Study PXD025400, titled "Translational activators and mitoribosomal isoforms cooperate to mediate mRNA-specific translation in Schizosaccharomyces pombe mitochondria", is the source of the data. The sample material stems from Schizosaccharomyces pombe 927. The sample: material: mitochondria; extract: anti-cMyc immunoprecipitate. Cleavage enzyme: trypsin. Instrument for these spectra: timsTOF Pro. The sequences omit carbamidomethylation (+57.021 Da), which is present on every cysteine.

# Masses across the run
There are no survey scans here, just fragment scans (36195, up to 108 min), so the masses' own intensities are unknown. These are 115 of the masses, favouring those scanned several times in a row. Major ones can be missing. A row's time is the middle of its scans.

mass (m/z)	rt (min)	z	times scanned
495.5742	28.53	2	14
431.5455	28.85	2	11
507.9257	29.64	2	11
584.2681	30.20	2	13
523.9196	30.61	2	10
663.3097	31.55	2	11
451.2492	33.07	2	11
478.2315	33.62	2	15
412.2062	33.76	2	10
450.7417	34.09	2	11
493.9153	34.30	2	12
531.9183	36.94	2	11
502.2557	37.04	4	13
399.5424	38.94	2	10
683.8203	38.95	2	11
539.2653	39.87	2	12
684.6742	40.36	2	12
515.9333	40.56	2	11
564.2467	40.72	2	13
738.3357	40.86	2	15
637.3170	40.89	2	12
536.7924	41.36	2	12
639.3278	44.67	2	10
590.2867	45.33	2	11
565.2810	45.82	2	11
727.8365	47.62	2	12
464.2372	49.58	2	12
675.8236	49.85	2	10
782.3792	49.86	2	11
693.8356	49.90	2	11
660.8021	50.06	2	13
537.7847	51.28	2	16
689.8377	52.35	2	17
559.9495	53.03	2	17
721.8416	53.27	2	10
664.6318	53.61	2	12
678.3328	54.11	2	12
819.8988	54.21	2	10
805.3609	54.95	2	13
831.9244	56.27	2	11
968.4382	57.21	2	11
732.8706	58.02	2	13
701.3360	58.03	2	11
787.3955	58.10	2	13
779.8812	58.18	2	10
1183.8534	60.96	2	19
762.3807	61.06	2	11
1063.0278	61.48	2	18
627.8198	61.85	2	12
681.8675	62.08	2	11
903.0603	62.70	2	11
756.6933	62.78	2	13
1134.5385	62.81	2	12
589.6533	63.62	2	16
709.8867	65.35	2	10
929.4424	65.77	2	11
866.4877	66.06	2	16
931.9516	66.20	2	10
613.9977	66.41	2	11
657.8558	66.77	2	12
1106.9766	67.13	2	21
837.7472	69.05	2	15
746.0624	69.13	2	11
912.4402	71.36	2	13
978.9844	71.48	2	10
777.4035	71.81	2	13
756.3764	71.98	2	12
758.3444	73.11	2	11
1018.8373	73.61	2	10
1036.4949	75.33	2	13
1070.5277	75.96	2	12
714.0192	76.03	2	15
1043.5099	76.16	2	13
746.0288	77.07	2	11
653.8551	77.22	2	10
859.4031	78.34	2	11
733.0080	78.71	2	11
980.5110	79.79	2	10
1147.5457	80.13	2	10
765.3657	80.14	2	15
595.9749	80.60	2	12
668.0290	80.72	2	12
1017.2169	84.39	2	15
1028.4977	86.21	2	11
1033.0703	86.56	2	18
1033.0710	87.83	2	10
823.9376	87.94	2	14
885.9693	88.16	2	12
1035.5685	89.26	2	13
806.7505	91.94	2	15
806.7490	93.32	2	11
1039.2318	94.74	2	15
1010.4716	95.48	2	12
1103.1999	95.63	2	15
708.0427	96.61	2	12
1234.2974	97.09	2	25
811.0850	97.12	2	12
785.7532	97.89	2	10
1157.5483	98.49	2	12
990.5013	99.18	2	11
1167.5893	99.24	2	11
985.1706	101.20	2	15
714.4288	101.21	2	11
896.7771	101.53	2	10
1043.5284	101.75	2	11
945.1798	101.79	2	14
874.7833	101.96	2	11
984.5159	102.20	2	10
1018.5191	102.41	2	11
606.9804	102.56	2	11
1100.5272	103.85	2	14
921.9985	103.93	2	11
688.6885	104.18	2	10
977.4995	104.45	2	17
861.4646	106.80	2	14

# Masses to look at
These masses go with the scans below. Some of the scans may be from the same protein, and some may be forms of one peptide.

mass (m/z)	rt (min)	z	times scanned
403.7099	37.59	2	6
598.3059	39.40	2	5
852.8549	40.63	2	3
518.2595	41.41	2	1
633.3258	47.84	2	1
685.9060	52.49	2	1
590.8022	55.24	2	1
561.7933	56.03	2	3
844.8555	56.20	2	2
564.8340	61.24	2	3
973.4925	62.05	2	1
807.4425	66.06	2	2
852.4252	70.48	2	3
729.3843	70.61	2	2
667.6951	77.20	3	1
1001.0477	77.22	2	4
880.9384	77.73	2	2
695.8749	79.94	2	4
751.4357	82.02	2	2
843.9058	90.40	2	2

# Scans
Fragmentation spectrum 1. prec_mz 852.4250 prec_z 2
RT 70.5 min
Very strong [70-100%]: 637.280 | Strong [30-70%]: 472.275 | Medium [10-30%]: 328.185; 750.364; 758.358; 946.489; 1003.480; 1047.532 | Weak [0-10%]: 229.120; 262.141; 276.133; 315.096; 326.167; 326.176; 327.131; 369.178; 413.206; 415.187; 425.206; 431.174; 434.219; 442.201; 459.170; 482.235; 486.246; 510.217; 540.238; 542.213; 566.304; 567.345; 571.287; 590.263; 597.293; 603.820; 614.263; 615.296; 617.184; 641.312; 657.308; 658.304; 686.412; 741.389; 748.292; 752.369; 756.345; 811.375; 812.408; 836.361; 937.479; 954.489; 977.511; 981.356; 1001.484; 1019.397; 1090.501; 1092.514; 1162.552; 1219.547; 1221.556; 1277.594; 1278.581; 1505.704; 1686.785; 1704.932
Top hit: VVEVDDTPVIPDYDK
Posterior probability: 0.99
Lower-ranked matches: none found
Protein: ATP-binding cassette transporter abc4 (abc4, Q9P7V2)
Peak identities: {"internal VE": 229.120, "y2+": 262.141, "b3+": 328.185, "internal DTPV": 413.206, "y3+": 425.206, "internal VDDT": 431.174, "internal EVDD": 459.170, "y4+": 540.238, "y5+": 637.280, "b6+": 657.308, "y6+": 750.364, "b7+": 758.358, "y8+": 946.489, "b9+": 954.489, "y9+": 1047.532, "y10+": 1162.552, "y11+": 1277.594, "y13+": 1505.704}

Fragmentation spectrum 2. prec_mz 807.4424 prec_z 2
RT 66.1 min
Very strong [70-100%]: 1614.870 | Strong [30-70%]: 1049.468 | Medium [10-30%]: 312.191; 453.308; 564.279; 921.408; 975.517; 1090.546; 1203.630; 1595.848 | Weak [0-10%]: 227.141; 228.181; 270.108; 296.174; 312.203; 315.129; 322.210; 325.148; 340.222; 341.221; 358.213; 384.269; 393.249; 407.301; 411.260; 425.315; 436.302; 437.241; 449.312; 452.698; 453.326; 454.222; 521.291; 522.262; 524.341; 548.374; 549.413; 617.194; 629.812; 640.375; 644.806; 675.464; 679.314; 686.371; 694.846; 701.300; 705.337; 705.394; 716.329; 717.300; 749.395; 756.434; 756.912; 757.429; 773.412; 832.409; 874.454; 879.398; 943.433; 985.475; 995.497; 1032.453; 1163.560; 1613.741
Top hit: TPLVLDTTSNTLNPK
Posterior probability: 0.99
Lower-ranked matches: none found
Protein: Uncharacterized protein C16C9.05 (SPAC16C9.05, Q09819)
Peak identities: {"y2-NH3+": 227.141, "b3+": 312.191, "y3+": 358.213, "b4-H2O+": 393.249, "b4+": 411.260, "b5+": 524.341, "y6+": 686.371, "y14++": 756.912, "y7+": 773.412, "y8+": 874.454, "y9+": 975.517, "y10+": 1090.546, "y11+": 1203.630}

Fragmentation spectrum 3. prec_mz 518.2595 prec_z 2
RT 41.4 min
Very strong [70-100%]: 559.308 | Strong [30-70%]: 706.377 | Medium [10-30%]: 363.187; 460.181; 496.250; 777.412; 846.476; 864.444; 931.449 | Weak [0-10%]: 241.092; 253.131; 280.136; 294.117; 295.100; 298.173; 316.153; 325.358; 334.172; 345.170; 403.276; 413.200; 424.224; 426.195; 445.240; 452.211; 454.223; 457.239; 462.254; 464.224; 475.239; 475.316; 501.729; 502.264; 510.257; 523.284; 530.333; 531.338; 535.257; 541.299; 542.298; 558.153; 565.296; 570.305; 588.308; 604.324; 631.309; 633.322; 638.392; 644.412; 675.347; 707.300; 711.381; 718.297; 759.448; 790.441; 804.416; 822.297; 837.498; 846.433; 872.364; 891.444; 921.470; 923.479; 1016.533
Top hit: NGSAFPVTDK
Posterior probability: 0.99
Lower-ranked matches: none found
Protein: ATP-binding cassette transporter abc4 (abc4, Q9P7V2)
Peak identities: {"b3-H2O+": 241.092, "internal PVT": 298.173, "y3+": 363.187, "internal PVTD": 413.200, "b5-NH3+": 460.181, "y4+": 462.254, "y5-H2O+": 541.299, "y5+": 559.308, "y6+": 706.377, "y7+": 777.412, "y8-H2O+": 846.433, "y8+": 864.444, "y9+": 921.470}

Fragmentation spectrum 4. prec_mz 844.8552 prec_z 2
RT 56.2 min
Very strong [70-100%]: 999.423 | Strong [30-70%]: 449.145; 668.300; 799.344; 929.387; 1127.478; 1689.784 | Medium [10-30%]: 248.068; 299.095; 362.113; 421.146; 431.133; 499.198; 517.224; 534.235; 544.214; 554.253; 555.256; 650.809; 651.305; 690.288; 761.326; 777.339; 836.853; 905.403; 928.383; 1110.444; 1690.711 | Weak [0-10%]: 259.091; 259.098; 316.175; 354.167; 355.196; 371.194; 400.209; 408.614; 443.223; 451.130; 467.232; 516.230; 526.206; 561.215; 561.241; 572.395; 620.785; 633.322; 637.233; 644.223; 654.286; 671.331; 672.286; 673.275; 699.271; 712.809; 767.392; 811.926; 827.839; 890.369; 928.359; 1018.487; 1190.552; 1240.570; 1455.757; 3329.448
Top hit: SCNSLQAEMNSYER
Posterior probability: 0.99
Lower-ranked matches: none found
Protein: ATP-binding cassette transporter abc4 (abc4, Q9P7V2)
Peak identities: {"b2+": 248.068, "b3+": 362.113, "b4-H2O+": 431.133, "internal NSLQ": 443.223, "b4+": 449.145, "b5-H2O+": 544.214, "y4+": 554.253, "y10++": 620.785, "y5+": 668.300, "b6+": 690.288, "y12-NH3++": 712.809, "b7+": 761.326, "y6+": 799.344, "b8+": 890.369, "y7+": 928.383, "y8+": 999.423, "y9-NH3+": 1110.444, "y9+": 1127.478, "y10+": 1240.570}

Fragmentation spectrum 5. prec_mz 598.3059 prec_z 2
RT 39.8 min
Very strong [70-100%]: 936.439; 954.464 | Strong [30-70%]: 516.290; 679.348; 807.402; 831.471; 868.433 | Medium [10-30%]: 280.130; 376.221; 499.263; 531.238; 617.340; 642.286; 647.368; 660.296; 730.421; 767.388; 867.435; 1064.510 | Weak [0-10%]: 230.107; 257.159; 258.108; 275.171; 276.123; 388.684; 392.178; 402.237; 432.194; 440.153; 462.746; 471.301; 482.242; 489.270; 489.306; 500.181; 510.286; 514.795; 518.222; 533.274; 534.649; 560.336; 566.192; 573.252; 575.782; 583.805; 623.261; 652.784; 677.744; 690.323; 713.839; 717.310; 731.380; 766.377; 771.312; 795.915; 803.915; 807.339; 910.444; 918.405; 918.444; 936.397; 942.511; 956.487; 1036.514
Top hit: LQSTSYNLNR
Posterior probability: 0.99
Lower-ranked matches: none found
Protein: ATP-binding cassette transporter abc4 (abc4, Q9P7V2)
Peak identities: {"y4-NH3+": 499.263, "y4+": 516.290, "y5+": 679.348, "y6+": 766.377, "y7+": 867.435, "y8-H2O+": 936.439, "y8+": 954.464, "y9-H2O+": 1064.510}

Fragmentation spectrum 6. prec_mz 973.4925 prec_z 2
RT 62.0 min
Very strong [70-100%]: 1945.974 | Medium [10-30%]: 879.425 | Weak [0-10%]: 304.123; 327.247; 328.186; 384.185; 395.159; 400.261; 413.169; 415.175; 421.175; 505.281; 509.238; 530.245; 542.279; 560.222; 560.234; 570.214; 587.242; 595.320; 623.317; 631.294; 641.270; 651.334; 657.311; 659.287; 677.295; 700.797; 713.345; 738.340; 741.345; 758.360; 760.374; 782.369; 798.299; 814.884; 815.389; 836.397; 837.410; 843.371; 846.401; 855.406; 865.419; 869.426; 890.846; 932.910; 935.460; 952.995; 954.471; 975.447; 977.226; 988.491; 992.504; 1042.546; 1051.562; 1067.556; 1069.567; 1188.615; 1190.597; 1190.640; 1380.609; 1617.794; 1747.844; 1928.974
Compared with scan 1, the neutral mass is about 242.13 Da heavier. The peaks in common include scan 1's b3+, b6+, b7+ and b9+. Moved by the same mass: scan 1's y4+ to 782.369 (y6+ here), y5+ to 879.425 (y7+ here), y6+ to 992.504 (y8+ here), y8+ to 1188.615 (y10+ here), y13+ to 1747.844 (y15+ here).
Top hit: VVEVDDTPVIPDYDKNK
Posterior probability: 0.99
Lower-ranked matches: none found
Protein: ATP-binding cassette transporter abc4 (abc4, Q9P7V2)
Peak identities: {"b3+": 328.186, "b5+": 542.279, "b6+": 657.311, "b7+": 758.360, "y13++": 760.374, "y6+": 782.369, "b8-H2O+": 837.410, "b8+": 855.406, "y15-H2O++": 865.419, "y7+": 879.425, "b9+": 954.471, "y8+": 992.504, "b10+": 1067.556, "y10+": 1188.615, "y15+": 1747.844, "p+": 1945.974}

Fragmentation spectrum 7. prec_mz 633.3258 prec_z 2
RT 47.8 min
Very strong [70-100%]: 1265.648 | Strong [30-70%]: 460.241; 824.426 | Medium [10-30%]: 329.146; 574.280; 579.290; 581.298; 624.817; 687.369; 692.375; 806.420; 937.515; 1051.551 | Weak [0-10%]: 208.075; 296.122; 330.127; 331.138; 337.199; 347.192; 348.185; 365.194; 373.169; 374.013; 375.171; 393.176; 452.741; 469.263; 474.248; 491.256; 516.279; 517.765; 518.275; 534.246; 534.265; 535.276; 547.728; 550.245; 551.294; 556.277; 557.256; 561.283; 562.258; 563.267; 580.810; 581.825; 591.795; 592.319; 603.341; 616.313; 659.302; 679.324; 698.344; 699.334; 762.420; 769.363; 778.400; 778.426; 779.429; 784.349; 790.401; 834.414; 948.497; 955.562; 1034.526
Top hit: DVNLHINPSEK
Posterior probability: 0.99
Lower-ranked matches: none found
Protein: ATP-binding cassette transporter abc4 (abc4, Q9P7V2)
Peak identities: {"b3+": 329.146, "internal NLH": 365.194, "y4+": 460.241, "y8++": 469.263, "y9-NH3++": 517.765, "a5+": 551.294, "y5-H2O+": 556.277, "y5-NH3+": 557.256, "b5-H2O+": 561.283, "b5-NH3+": 562.258, "y5+": 574.280, "b5+": 579.290, "p-NH3++": 624.817, "y6+": 687.369, "b6+": 692.375, "a7+": 778.426, "b7+": 806.420, "y7+": 824.426, "y8+": 937.515, "y9-NH3+": 1034.526, "y9+": 1051.551, "p+": 1265.648}

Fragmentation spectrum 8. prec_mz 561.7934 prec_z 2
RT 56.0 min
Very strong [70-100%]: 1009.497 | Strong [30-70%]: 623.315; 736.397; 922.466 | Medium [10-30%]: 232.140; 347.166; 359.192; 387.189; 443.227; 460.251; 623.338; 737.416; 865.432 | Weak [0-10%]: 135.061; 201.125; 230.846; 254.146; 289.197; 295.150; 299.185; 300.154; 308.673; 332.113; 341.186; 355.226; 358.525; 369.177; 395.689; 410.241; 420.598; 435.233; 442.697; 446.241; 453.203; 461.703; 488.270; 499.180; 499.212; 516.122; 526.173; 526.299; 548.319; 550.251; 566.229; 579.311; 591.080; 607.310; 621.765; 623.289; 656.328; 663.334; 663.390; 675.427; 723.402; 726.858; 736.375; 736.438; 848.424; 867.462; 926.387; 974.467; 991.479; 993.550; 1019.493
Top hit: ISGEIYIN(+0.98)GR
Posterior probability: 0.99
Lower-ranked matches: none found
Protein: ATP-binding cassette transporter abc4 (abc4, Q9P7V2)
Peak identities: {"b2+": 201.125, "y2+": 232.140, "internal GEI": 300.154, "y3+": 347.166, "a4+": 359.192, "b4-H2O+": 369.177, "b4+": 387.189, "y4-NH3+": 443.227, "y4+": 460.251, "y5+": 623.315, "b6+": 663.334, "y6+": 736.397, "y7-NH3+": 848.424, "y7+": 865.432, "y8+": 922.466, "y9-H2O+": 991.479, "y9+": 1009.497}

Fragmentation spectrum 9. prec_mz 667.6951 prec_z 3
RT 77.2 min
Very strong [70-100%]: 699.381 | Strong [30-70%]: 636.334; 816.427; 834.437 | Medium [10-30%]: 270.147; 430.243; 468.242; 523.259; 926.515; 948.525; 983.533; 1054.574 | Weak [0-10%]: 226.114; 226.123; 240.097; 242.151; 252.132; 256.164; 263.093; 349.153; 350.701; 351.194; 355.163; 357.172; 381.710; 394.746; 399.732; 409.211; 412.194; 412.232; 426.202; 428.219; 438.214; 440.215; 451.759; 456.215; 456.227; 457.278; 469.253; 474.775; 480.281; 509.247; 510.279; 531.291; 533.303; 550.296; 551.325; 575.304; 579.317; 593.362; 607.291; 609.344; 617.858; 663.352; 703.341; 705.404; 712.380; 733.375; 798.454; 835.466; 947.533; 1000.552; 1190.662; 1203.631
Top hit: LPQEPAPTIAGQVPATWPK
Posterior probability: 0.98
Lower-ranked matches: none found
Protein: ATP-binding cassette transporter abc4 (abc4, Q9P7V2)
Peak identities: {"internal IAG": 242.151, "internal APT-H2O": 252.132, "internal APT": 270.147, "internal PQE": 355.163, "y7++": 399.732, "y3-H2O+": 412.232, "internal QEPA": 426.202, "y3+": 430.243, "internal PATW": 456.227, "b4+": 468.242, "internal PAPTI": 480.281, "y4+": 531.291, "b6+": 636.334, "y6+": 699.381, "b7+": 733.375, "y7+": 798.454, "b8-H2O+": 816.427, "b8+": 834.437, "y8+": 926.515, "b9+": 947.533, "y9+": 983.533, "b10-H2O+": 1000.552, "y10+": 1054.574, "b12+": 1203.631}

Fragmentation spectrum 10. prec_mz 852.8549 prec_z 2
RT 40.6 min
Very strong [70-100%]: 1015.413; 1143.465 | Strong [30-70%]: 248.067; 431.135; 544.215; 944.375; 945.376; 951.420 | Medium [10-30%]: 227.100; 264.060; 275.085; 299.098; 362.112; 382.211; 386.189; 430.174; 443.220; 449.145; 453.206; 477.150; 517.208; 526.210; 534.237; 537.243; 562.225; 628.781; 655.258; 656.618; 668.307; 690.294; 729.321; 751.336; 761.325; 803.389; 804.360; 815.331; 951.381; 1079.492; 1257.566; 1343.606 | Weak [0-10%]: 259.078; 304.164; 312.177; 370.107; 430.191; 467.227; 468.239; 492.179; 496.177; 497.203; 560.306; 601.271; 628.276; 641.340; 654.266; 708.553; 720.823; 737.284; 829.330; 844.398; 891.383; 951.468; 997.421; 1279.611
Compared with scan 4, this peptide measures about 16.00 Da heavier. Shared peaks include scan 4's b2+, b3+, b4+, b6+, b7+ and y5+. Moved by the same mass, divided by the ion's charge: scan 4's y6+ to 815.331, y7+ to 944.375, y8+ to 1015.413, y9+ to 1143.465, y10++ to 628.781.
Top hit: SCNSLQAEM(+15.99)NSYER
Posterior probability: 0.99
Lower-ranked matches: none found
Protein: ATP-binding cassette transporter abc4 (abc4, Q9P7V2)
Peak identities: {"b2+": 248.067, "y2+": 304.164, "b3+": 362.112, "b4-H2O+": 431.135, "b4+": 449.145, "y3+": 467.227, "a5+": 534.237, "b5-H2O+": 544.215, "b5+": 562.225, "y10++": 628.781, "y5+": 668.307, "b6+": 690.294, "y12++": 729.321, "y6-CH4SO+": 751.336, "b7+": 761.325, "y6+": 815.331, "y7+": 944.375, "y8-CH4SO+": 951.420, "y8-H2O+": 997.421, "y8+": 1015.413, "y9+": 1143.465, "y11+": 1343.606}

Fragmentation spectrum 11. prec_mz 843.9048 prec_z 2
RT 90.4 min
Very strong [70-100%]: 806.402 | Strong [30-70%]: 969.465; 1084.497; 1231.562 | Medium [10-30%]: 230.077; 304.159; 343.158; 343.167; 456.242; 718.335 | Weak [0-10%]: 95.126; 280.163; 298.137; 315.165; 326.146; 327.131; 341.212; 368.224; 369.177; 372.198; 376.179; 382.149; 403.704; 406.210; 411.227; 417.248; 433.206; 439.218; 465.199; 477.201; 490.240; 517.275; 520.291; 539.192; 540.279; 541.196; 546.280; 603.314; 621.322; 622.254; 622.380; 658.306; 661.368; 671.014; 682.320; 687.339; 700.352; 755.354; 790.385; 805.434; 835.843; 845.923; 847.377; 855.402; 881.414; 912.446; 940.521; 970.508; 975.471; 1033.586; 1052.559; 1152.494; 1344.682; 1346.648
Top hit: DNILFDYPYIEER
Posterior probability: 0.99
Lower-ranked matches: none found
Protein: ATP-binding cassette transporter abc4 (abc4, Q9P7V2)
Peak identities: {"b2+": 230.077, "y2+": 304.159, "a3+": 315.165, "b3+": 343.158, "y6++": 403.704, "y3+": 433.206, "b4-NH3+": 439.218, "b4+": 456.242, "y4+": 546.280, "b5+": 603.314, "b6+": 718.335, "y6+": 806.402, "b7+": 881.414, "y7+": 969.465, "y8+": 1084.497, "y9+": 1231.562}

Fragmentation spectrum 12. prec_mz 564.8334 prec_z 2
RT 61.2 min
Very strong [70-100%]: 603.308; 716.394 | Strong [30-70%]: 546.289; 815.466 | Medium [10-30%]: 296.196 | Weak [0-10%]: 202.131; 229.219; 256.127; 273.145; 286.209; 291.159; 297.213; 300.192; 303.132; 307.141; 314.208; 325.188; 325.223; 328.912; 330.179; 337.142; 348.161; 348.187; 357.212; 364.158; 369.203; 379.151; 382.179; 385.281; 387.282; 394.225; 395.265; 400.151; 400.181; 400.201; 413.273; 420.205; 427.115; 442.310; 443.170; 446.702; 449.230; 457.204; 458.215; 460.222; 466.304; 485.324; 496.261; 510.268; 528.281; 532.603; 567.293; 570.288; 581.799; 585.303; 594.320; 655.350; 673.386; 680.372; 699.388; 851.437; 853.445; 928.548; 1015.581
Top hit: LSIVIGPTGSGK
Posterior probability: 0.99
Lower-ranked matches: none found
Protein: ATP-binding cassette transporter abc4 (abc4, Q9P7V2)
Peak identities: {"internal GPT": 256.127, "a3+": 286.209, "b3-H2O+": 296.196, "internal SIV": 300.192, "internal TGSG": 303.132, "b3+": 314.208, "y4-H2O+": 330.179, "y4+": 348.187, "a4+": 385.281, "b4-H2O+": 395.265, "internal PTGSG": 400.181, "b4+": 413.273, "y5+": 449.230, "y6-H2O+": 528.281, "y6+": 546.289, "y7-H2O+": 585.303, "y7+": 603.308, "y8+": 716.394, "y9+": 815.466, "y10+": 928.548, "y11+": 1015.581}

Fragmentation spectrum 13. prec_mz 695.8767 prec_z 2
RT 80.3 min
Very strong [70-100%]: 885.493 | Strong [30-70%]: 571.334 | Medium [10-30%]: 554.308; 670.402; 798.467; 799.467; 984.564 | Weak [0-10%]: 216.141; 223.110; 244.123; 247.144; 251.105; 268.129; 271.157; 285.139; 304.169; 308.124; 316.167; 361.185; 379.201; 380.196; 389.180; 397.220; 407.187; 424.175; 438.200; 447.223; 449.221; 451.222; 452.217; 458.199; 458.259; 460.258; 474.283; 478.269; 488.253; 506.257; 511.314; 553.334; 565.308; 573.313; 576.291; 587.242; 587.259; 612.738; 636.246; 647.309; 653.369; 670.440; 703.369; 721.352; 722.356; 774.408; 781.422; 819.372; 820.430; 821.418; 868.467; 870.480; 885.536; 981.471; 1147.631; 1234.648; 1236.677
Top hit: GVSYVSQVPWLR
Posterior probability: 0.99
Lower-ranked matches: none found
Protein: ATP-binding cassette transporter abc4 (abc4, Q9P7V2)
Peak identities: {"b4-H2O+": 389.180, "internal PWL": 397.220, "b4+": 407.187, "y3+": 474.283, "a5+": 478.269, "b5-H2O+": 488.253, "b5+": 506.257, "y4-NH3+": 554.308, "y9-H2O++": 565.308, "y4+": 571.334, "y5-NH3+": 653.369, "y5+": 670.402, "b7+": 721.352, "y6-NH3+": 781.422, "y6+": 798.467, "b8+": 820.430, "y7-NH3+": 868.467, "y7+": 885.493, "y8+": 984.564, "y9+": 1147.631, "y10+": 1234.648}

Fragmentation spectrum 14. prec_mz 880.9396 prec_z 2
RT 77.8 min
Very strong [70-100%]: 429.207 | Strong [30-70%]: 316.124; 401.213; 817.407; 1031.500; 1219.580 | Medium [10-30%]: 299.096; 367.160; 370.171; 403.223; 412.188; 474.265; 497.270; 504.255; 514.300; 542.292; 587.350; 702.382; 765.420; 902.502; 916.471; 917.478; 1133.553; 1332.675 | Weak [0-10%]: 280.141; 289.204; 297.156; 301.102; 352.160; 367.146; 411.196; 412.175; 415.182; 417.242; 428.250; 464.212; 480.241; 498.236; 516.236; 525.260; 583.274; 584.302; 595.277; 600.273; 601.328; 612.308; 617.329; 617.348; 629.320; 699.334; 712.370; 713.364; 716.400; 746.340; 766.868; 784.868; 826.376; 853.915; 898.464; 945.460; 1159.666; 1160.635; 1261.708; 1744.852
Top hit: SNNLISTDVDDIGEIR
Posterior probability: 0.99
Lower-ranked matches: none found
Protein: ATP-binding cassette transporter abc4 (abc4, Q9P7V2)
Peak identities: {"b3-NH3+": 299.096, "b3+": 316.124, "a4+": 401.213, "b4-H2O+": 411.196, "b4-NH3+": 412.188, "internal DIGE": 415.182, "y3+": 417.242, "internal NLIS": 428.250, "b4+": 429.207, "y4+": 474.265, "a5+": 514.300, "b5-NH3+": 525.260, "b5+": 542.292, "y5+": 587.350, "a6+": 601.328, "b6+": 629.320, "y6+": 702.382, "b7-H2O+": 712.370, "y7+": 817.407, "y8-H2O+": 898.464, "y8+": 916.471, "y9+": 1031.500, "y11+": 1219.580, "y12+": 1332.675}

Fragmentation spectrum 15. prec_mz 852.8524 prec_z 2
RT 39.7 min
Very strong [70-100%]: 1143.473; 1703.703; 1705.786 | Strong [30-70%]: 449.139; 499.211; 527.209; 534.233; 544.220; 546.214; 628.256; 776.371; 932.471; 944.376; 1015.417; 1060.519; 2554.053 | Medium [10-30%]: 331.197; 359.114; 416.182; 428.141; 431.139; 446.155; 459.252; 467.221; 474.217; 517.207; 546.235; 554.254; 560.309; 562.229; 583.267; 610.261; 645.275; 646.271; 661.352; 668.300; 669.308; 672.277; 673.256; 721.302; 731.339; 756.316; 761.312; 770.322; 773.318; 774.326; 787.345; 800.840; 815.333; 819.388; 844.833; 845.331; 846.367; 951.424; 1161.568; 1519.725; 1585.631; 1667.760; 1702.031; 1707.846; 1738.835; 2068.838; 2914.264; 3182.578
Same precursor as scan 10. Recurring here: scan 10's b5+, b7+, y3+, y5+, y6+, y7+, y8+ and y9+.
Top hit: SCNSLQAEM(+15.99)NSYER
Posterior probability: 0.99
Lower-ranked matches: none found
Protein: ATP-binding cassette transporter abc4 (abc4, Q9P7V2)
Peak identities: {"b4-H2O+": 431.139, "b4+": 449.139, "y3+": 467.221, "y8-H2O++": 499.211, "a5+": 534.233, "b5-H2O+": 544.220, "y4+": 554.254, "b5+": 562.229, "y5+": 668.300, "b6-H2O+": 672.277, "b6-NH3+": 673.256, "b7+": 761.312, "y6+": 815.333, "y7+": 944.376, "y8+": 1015.417, "y9+": 1143.473}

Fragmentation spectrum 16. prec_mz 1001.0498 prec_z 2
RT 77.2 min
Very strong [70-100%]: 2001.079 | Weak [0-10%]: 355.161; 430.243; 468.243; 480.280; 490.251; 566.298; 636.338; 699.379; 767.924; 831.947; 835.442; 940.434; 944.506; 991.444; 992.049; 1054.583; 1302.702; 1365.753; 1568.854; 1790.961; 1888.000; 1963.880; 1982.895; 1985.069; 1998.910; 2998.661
The same neutral mass as scan 9, in a different charge state and at about the same time. Shared peaks include that scan's b4+, b6+, y3+, y6+ and y10+.
Top hit: LPQEPAPTIAGQVPATWPK
Posterior probability: 0.90
Lower-ranked matches: none found
Protein: ATP-binding cassette transporter abc4 (abc4, Q9P7V2)
Peak identities: {"y3+": 430.243, "b4+": 468.243, "b6+": 636.338, "y6+": 699.379, "y16++": 831.947, "y18++": 944.506, "p-H2O++": 992.049, "y10+": 1054.583, "b13+": 1302.702, "y13+": 1365.753, "y17+": 1790.961, "y18+": 1888.000, "p+": 2001.079}

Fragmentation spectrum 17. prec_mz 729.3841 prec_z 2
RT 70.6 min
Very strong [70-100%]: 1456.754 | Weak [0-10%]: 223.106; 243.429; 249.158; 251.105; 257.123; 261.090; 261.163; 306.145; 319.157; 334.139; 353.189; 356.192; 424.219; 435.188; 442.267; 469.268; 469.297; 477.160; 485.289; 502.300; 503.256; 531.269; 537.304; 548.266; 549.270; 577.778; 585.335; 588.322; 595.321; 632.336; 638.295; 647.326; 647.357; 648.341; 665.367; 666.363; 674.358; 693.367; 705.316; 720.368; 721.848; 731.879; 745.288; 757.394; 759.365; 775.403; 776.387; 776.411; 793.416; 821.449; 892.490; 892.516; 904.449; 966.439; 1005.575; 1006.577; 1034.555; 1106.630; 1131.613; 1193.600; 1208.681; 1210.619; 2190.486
Top hit: SYTTLVQQIYNK
Posterior probability: 0.99
Lower-ranked matches: none found
Protein: ATP-binding cassette transporter abc4 (abc4, Q9P7V2)
Peak identities: {"a2+": 223.106, "b2+": 251.105, "b3-H2O+": 334.139, "internal VQQ": 356.192, "y3+": 424.219, "b4-H2O+": 435.188, "internal TLVQ": 442.267, "y4+": 537.304, "b5-H2O+": 548.266, "y5-NH3+": 648.341, "y5+": 665.367, "b7-H2O+": 775.403, "b7-NH3+": 776.387, "b7+": 793.416, "y7+": 892.490, "b8-NH3+": 904.449, "y8+": 1005.575, "b9+": 1034.555, "y9+": 1106.630}

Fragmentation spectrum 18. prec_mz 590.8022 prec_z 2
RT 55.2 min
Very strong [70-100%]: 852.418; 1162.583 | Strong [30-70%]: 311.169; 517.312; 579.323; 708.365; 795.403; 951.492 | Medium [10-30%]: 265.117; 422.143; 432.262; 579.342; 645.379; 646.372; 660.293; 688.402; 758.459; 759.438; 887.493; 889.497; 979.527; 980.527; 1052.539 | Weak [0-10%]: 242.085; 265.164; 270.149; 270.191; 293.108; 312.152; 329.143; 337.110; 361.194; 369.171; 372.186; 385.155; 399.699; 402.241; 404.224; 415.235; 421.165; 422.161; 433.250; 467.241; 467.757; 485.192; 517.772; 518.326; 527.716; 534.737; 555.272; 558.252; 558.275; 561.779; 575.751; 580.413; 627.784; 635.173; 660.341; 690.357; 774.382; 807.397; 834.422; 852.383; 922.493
Top hit: QTVGSEFSGLR
Posterior probability: 0.99
Lower-ranked matches: none found
Protein: ATP-binding cassette transporter abc4 (abc4, Q9P7V2)
Peak identities: {"y2-H2O+": 270.191, "b3-H2O+": 311.169, "b3-NH3+": 312.152, "b4-NH3+": 369.171, "y4-NH3+": 415.235, "y4+": 432.262, "y9-H2O++": 467.241, "y10-H2O++": 517.772, "y5+": 579.323, "y6-H2O+": 690.357, "y6+": 708.365, "y7+": 795.403, "y8-H2O+": 834.422, "y8+": 852.418, "y9+": 951.492, "y10+": 1052.539}

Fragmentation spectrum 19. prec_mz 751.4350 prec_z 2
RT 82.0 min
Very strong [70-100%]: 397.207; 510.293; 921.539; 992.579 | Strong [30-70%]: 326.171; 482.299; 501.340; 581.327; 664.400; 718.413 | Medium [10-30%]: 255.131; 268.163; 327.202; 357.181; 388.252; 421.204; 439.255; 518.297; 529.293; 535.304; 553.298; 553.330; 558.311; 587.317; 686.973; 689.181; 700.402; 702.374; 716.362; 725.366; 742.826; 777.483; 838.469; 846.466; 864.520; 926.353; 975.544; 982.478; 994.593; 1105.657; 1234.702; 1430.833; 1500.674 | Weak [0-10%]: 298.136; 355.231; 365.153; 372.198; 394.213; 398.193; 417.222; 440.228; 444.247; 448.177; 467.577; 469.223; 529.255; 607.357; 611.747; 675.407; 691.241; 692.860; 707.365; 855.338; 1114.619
Top hit: APVEIAGSIYLLQK
Posterior probability: 0.99
Lower-ranked matches: none found
Protein: ATP-binding cassette transporter abc4 (abc4, Q9P7V2)
Peak identities: {"b3+": 268.163, "internal PVE": 326.171, "internal LLQ": 355.231, "y3+": 388.252, "b4+": 397.207, "internal GSIY": 421.204, "internal PVEI": 439.255, "a5+": 482.299, "y4+": 501.340, "b5+": 510.293, "internal YLLQ": 518.297, "y10++": 553.330, "b6+": 581.327, "y5+": 664.400, "b8-H2O+": 707.365, "y6+": 777.483, "b9+": 838.469, "y7+": 864.520, "y8+": 921.539, "y9-NH3+": 975.544, "y9+": 992.579, "y10+": 1105.657, "b11+": 1114.619, "y11+": 1234.702, "y13+": 1430.833}

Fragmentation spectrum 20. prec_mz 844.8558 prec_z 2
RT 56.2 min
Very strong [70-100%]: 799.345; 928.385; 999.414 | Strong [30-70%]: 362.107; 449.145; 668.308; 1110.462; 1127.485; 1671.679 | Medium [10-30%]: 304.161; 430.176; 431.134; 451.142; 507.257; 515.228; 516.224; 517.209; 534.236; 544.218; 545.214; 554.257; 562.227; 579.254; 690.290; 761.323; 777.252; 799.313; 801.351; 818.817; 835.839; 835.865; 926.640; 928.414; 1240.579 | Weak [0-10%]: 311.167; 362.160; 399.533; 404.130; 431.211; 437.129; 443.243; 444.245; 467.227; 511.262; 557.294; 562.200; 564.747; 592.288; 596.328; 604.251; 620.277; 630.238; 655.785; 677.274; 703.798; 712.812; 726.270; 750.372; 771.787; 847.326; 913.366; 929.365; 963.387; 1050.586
The same precursor as scan 4 and at about the same time. Shared peaks include that scan's b7+, y4+, y5+, y6+, y7+, y8+, y9+ and y10+.
Top hit: SCNSLQAEMNSYER
Posterior probability: 0.99
Lower-ranked matches: none found
Protein: ATP-binding cassette transporter abc4 (abc4, Q9P7V2)
Peak identities: {"y2+": 304.161, "b3+": 362.107, "b4-H2O+": 431.134, "b4+": 449.145, "y3+": 467.227, "a5+": 534.236, "b5-H2O+": 544.218, "y4+": 554.257, "b5+": 562.227, "y11-NH3++": 655.785, "y5+": 668.308, "b6+": 690.290, "y12-NH3++": 712.812, "b7+": 761.323, "y6+": 799.345, "y13++": 801.351, "p-H2O++": 835.839, "y7+": 928.385, "y8+": 999.414, "y9-NH3+": 1110.462, "y9+": 1127.485, "y10+": 1240.579}

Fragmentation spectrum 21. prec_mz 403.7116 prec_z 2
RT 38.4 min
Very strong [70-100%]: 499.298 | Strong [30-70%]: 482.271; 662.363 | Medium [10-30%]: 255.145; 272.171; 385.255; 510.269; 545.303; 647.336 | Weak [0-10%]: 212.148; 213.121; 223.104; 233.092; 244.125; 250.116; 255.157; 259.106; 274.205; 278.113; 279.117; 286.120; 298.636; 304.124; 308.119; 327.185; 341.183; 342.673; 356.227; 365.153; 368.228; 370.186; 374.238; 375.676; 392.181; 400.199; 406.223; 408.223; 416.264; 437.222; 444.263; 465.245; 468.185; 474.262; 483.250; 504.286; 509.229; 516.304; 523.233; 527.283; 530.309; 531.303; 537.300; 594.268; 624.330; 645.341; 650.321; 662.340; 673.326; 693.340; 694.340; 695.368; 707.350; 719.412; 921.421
Top hit: GSYNLPR
Posterior probability: 0.99
Lower-ranked matches: none found
Protein: ATP-binding cassette transporter abc4 (abc4, Q9P7V2) (or a close relative)
Peak identities: {"internal YN-CO": 250.116, "y2-NH3+": 255.145, "y2+": 272.171, "internal YN": 278.113, "b3+": 308.119, "y3-NH3+": 368.228, "y3+": 385.255, "y4-NH3+": 482.271, "y4+": 499.298, "y5-NH3+": 645.341, "y5+": 662.363}

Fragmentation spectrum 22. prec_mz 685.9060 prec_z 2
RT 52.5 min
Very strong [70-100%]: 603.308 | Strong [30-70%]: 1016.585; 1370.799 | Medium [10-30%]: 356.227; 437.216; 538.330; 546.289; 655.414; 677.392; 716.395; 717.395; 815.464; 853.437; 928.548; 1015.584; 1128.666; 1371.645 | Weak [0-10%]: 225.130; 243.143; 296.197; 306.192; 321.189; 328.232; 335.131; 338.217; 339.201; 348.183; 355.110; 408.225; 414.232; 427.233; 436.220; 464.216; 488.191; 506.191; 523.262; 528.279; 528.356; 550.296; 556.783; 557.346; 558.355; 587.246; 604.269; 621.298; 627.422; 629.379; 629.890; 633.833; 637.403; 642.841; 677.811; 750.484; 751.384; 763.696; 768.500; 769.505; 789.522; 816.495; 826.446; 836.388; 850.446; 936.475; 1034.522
Against scan 12, this peptide measures about 242.15 Da heavier. Shared peaks include scan 12's y6+, y7+, y8+, y9+, y10+ and y11+. Shifted by that mass: scan 12's b4+ to 655.414 (b6+ here).
Top hit: NKLSIVIGPTGSGK
Posterior probability: 0.99
Lower-ranked matches: none found
Protein: ATP-binding cassette transporter abc4 (abc4, Q9P7V2)
Peak identities: {"b2+": 243.143, "a3+": 328.232, "b3-H2O+": 338.217, "b3-NH3+": 339.201, "b3+": 356.227, "y6-H2O+": 528.279, "b5-H2O+": 538.330, "y6+": 546.289, "y7+": 603.308, "a6+": 627.422, "b6-H2O+": 637.403, "b6+": 655.414, "p-NH3++": 677.392, "y8+": 716.395, "b7-H2O+": 750.484, "b7+": 768.500, "y9+": 815.464, "y10+": 928.548, "y11+": 1015.584, "y12+": 1128.666, "p+": 1370.799}

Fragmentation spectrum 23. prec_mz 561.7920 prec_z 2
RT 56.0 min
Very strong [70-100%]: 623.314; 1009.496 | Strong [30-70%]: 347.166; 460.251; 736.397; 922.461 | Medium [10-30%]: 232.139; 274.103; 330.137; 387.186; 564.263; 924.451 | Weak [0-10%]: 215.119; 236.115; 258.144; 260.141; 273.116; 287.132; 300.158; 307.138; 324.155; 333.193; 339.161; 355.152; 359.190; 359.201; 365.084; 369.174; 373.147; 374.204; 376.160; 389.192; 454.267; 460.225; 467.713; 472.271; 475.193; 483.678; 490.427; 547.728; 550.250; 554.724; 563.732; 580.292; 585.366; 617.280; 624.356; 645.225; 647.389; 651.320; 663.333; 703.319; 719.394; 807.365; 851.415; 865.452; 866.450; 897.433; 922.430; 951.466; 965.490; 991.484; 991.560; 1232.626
Same precursor as scan 8 and at about the same time. The peaks in common include scan 8's b6+, y2+, y3+, y4+, y5+, y6+, y8+ and y9+.
Top hit: ISGEIYIN(+0.98)GR
Posterior probability: 0.99
Lower-ranked matches: none found
Protein: ATP-binding cassette transporter abc4 (abc4, Q9P7V2)
Peak identities: {"y2+": 232.139, "b3+": 258.144, "internal SGE": 274.103, "y3-NH3+": 330.137, "y3+": 347.166, "a4+": 359.190, "b4-H2O+": 369.174, "b4+": 387.186, "y4+": 460.251, "y5+": 623.314, "b6+": 663.333, "y6+": 736.397, "y8+": 922.461, "y9-H2O+": 991.484, "y9+": 1009.496}

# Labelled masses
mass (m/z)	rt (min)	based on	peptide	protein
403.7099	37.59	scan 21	GSYNLPR	abc4 (or a close relative)
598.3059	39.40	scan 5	LQSTSYNLNR	abc4
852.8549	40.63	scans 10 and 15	SCNSLQAEM(+15.99)NSYER	abc4
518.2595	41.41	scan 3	NGSAFPVTDK	abc4
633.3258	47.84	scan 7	DVNLHINPSEK	abc4
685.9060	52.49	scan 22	NKLSIVIGPTGSGK	abc4
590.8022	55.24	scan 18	QTVGSEFSGLR	abc4
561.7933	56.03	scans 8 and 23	ISGEIYIN(+0.98)GR	abc4
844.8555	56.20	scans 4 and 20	SCNSLQAEMNSYER	abc4
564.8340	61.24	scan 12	LSIVIGPTGSGK	abc4
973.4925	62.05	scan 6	VVEVDDTPVIPDYDKNK	abc4
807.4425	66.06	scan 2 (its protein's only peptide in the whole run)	TPLVLDTTSNTLNPK	SPAC16C9.05 (rests on one peptide)
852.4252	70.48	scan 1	VVEVDDTPVIPDYDK	abc4
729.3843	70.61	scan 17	SYTTLVQQIYNK	abc4
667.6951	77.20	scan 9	LPQEPAPTIAGQVPATWPK	abc4
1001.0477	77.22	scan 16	LPQEPAPTIAGQVPATWPK	abc4
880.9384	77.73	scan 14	SNNLISTDVDDIGEIR	abc4
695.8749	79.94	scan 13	GVSYVSQVPWLR	abc4
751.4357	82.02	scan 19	APVEIAGSIYLLQK	abc4
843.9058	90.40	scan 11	DNILFDYPYIEER	abc4

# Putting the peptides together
- Scans 1, 3, 4, 5, 6, 7, 8, 9, 10, 11, 12, 13, 14, 15, 16, 17, 18, 19, 20, 21, 22 and 23: 17 peptides of ATP-binding cassette transporter abc4 (abc4, Q9P7V2). These scans cover residues 81-91, 254-270, 366-377, 396-411, 420-433, 641-654, 670-676, 679-690, 696-708, 815-824, 1109-1118, 1170-1183, 1190-1208, 1231-1241 and 1266-1275 of its 1469 residues. 1 of the peptides could also come from a close relative.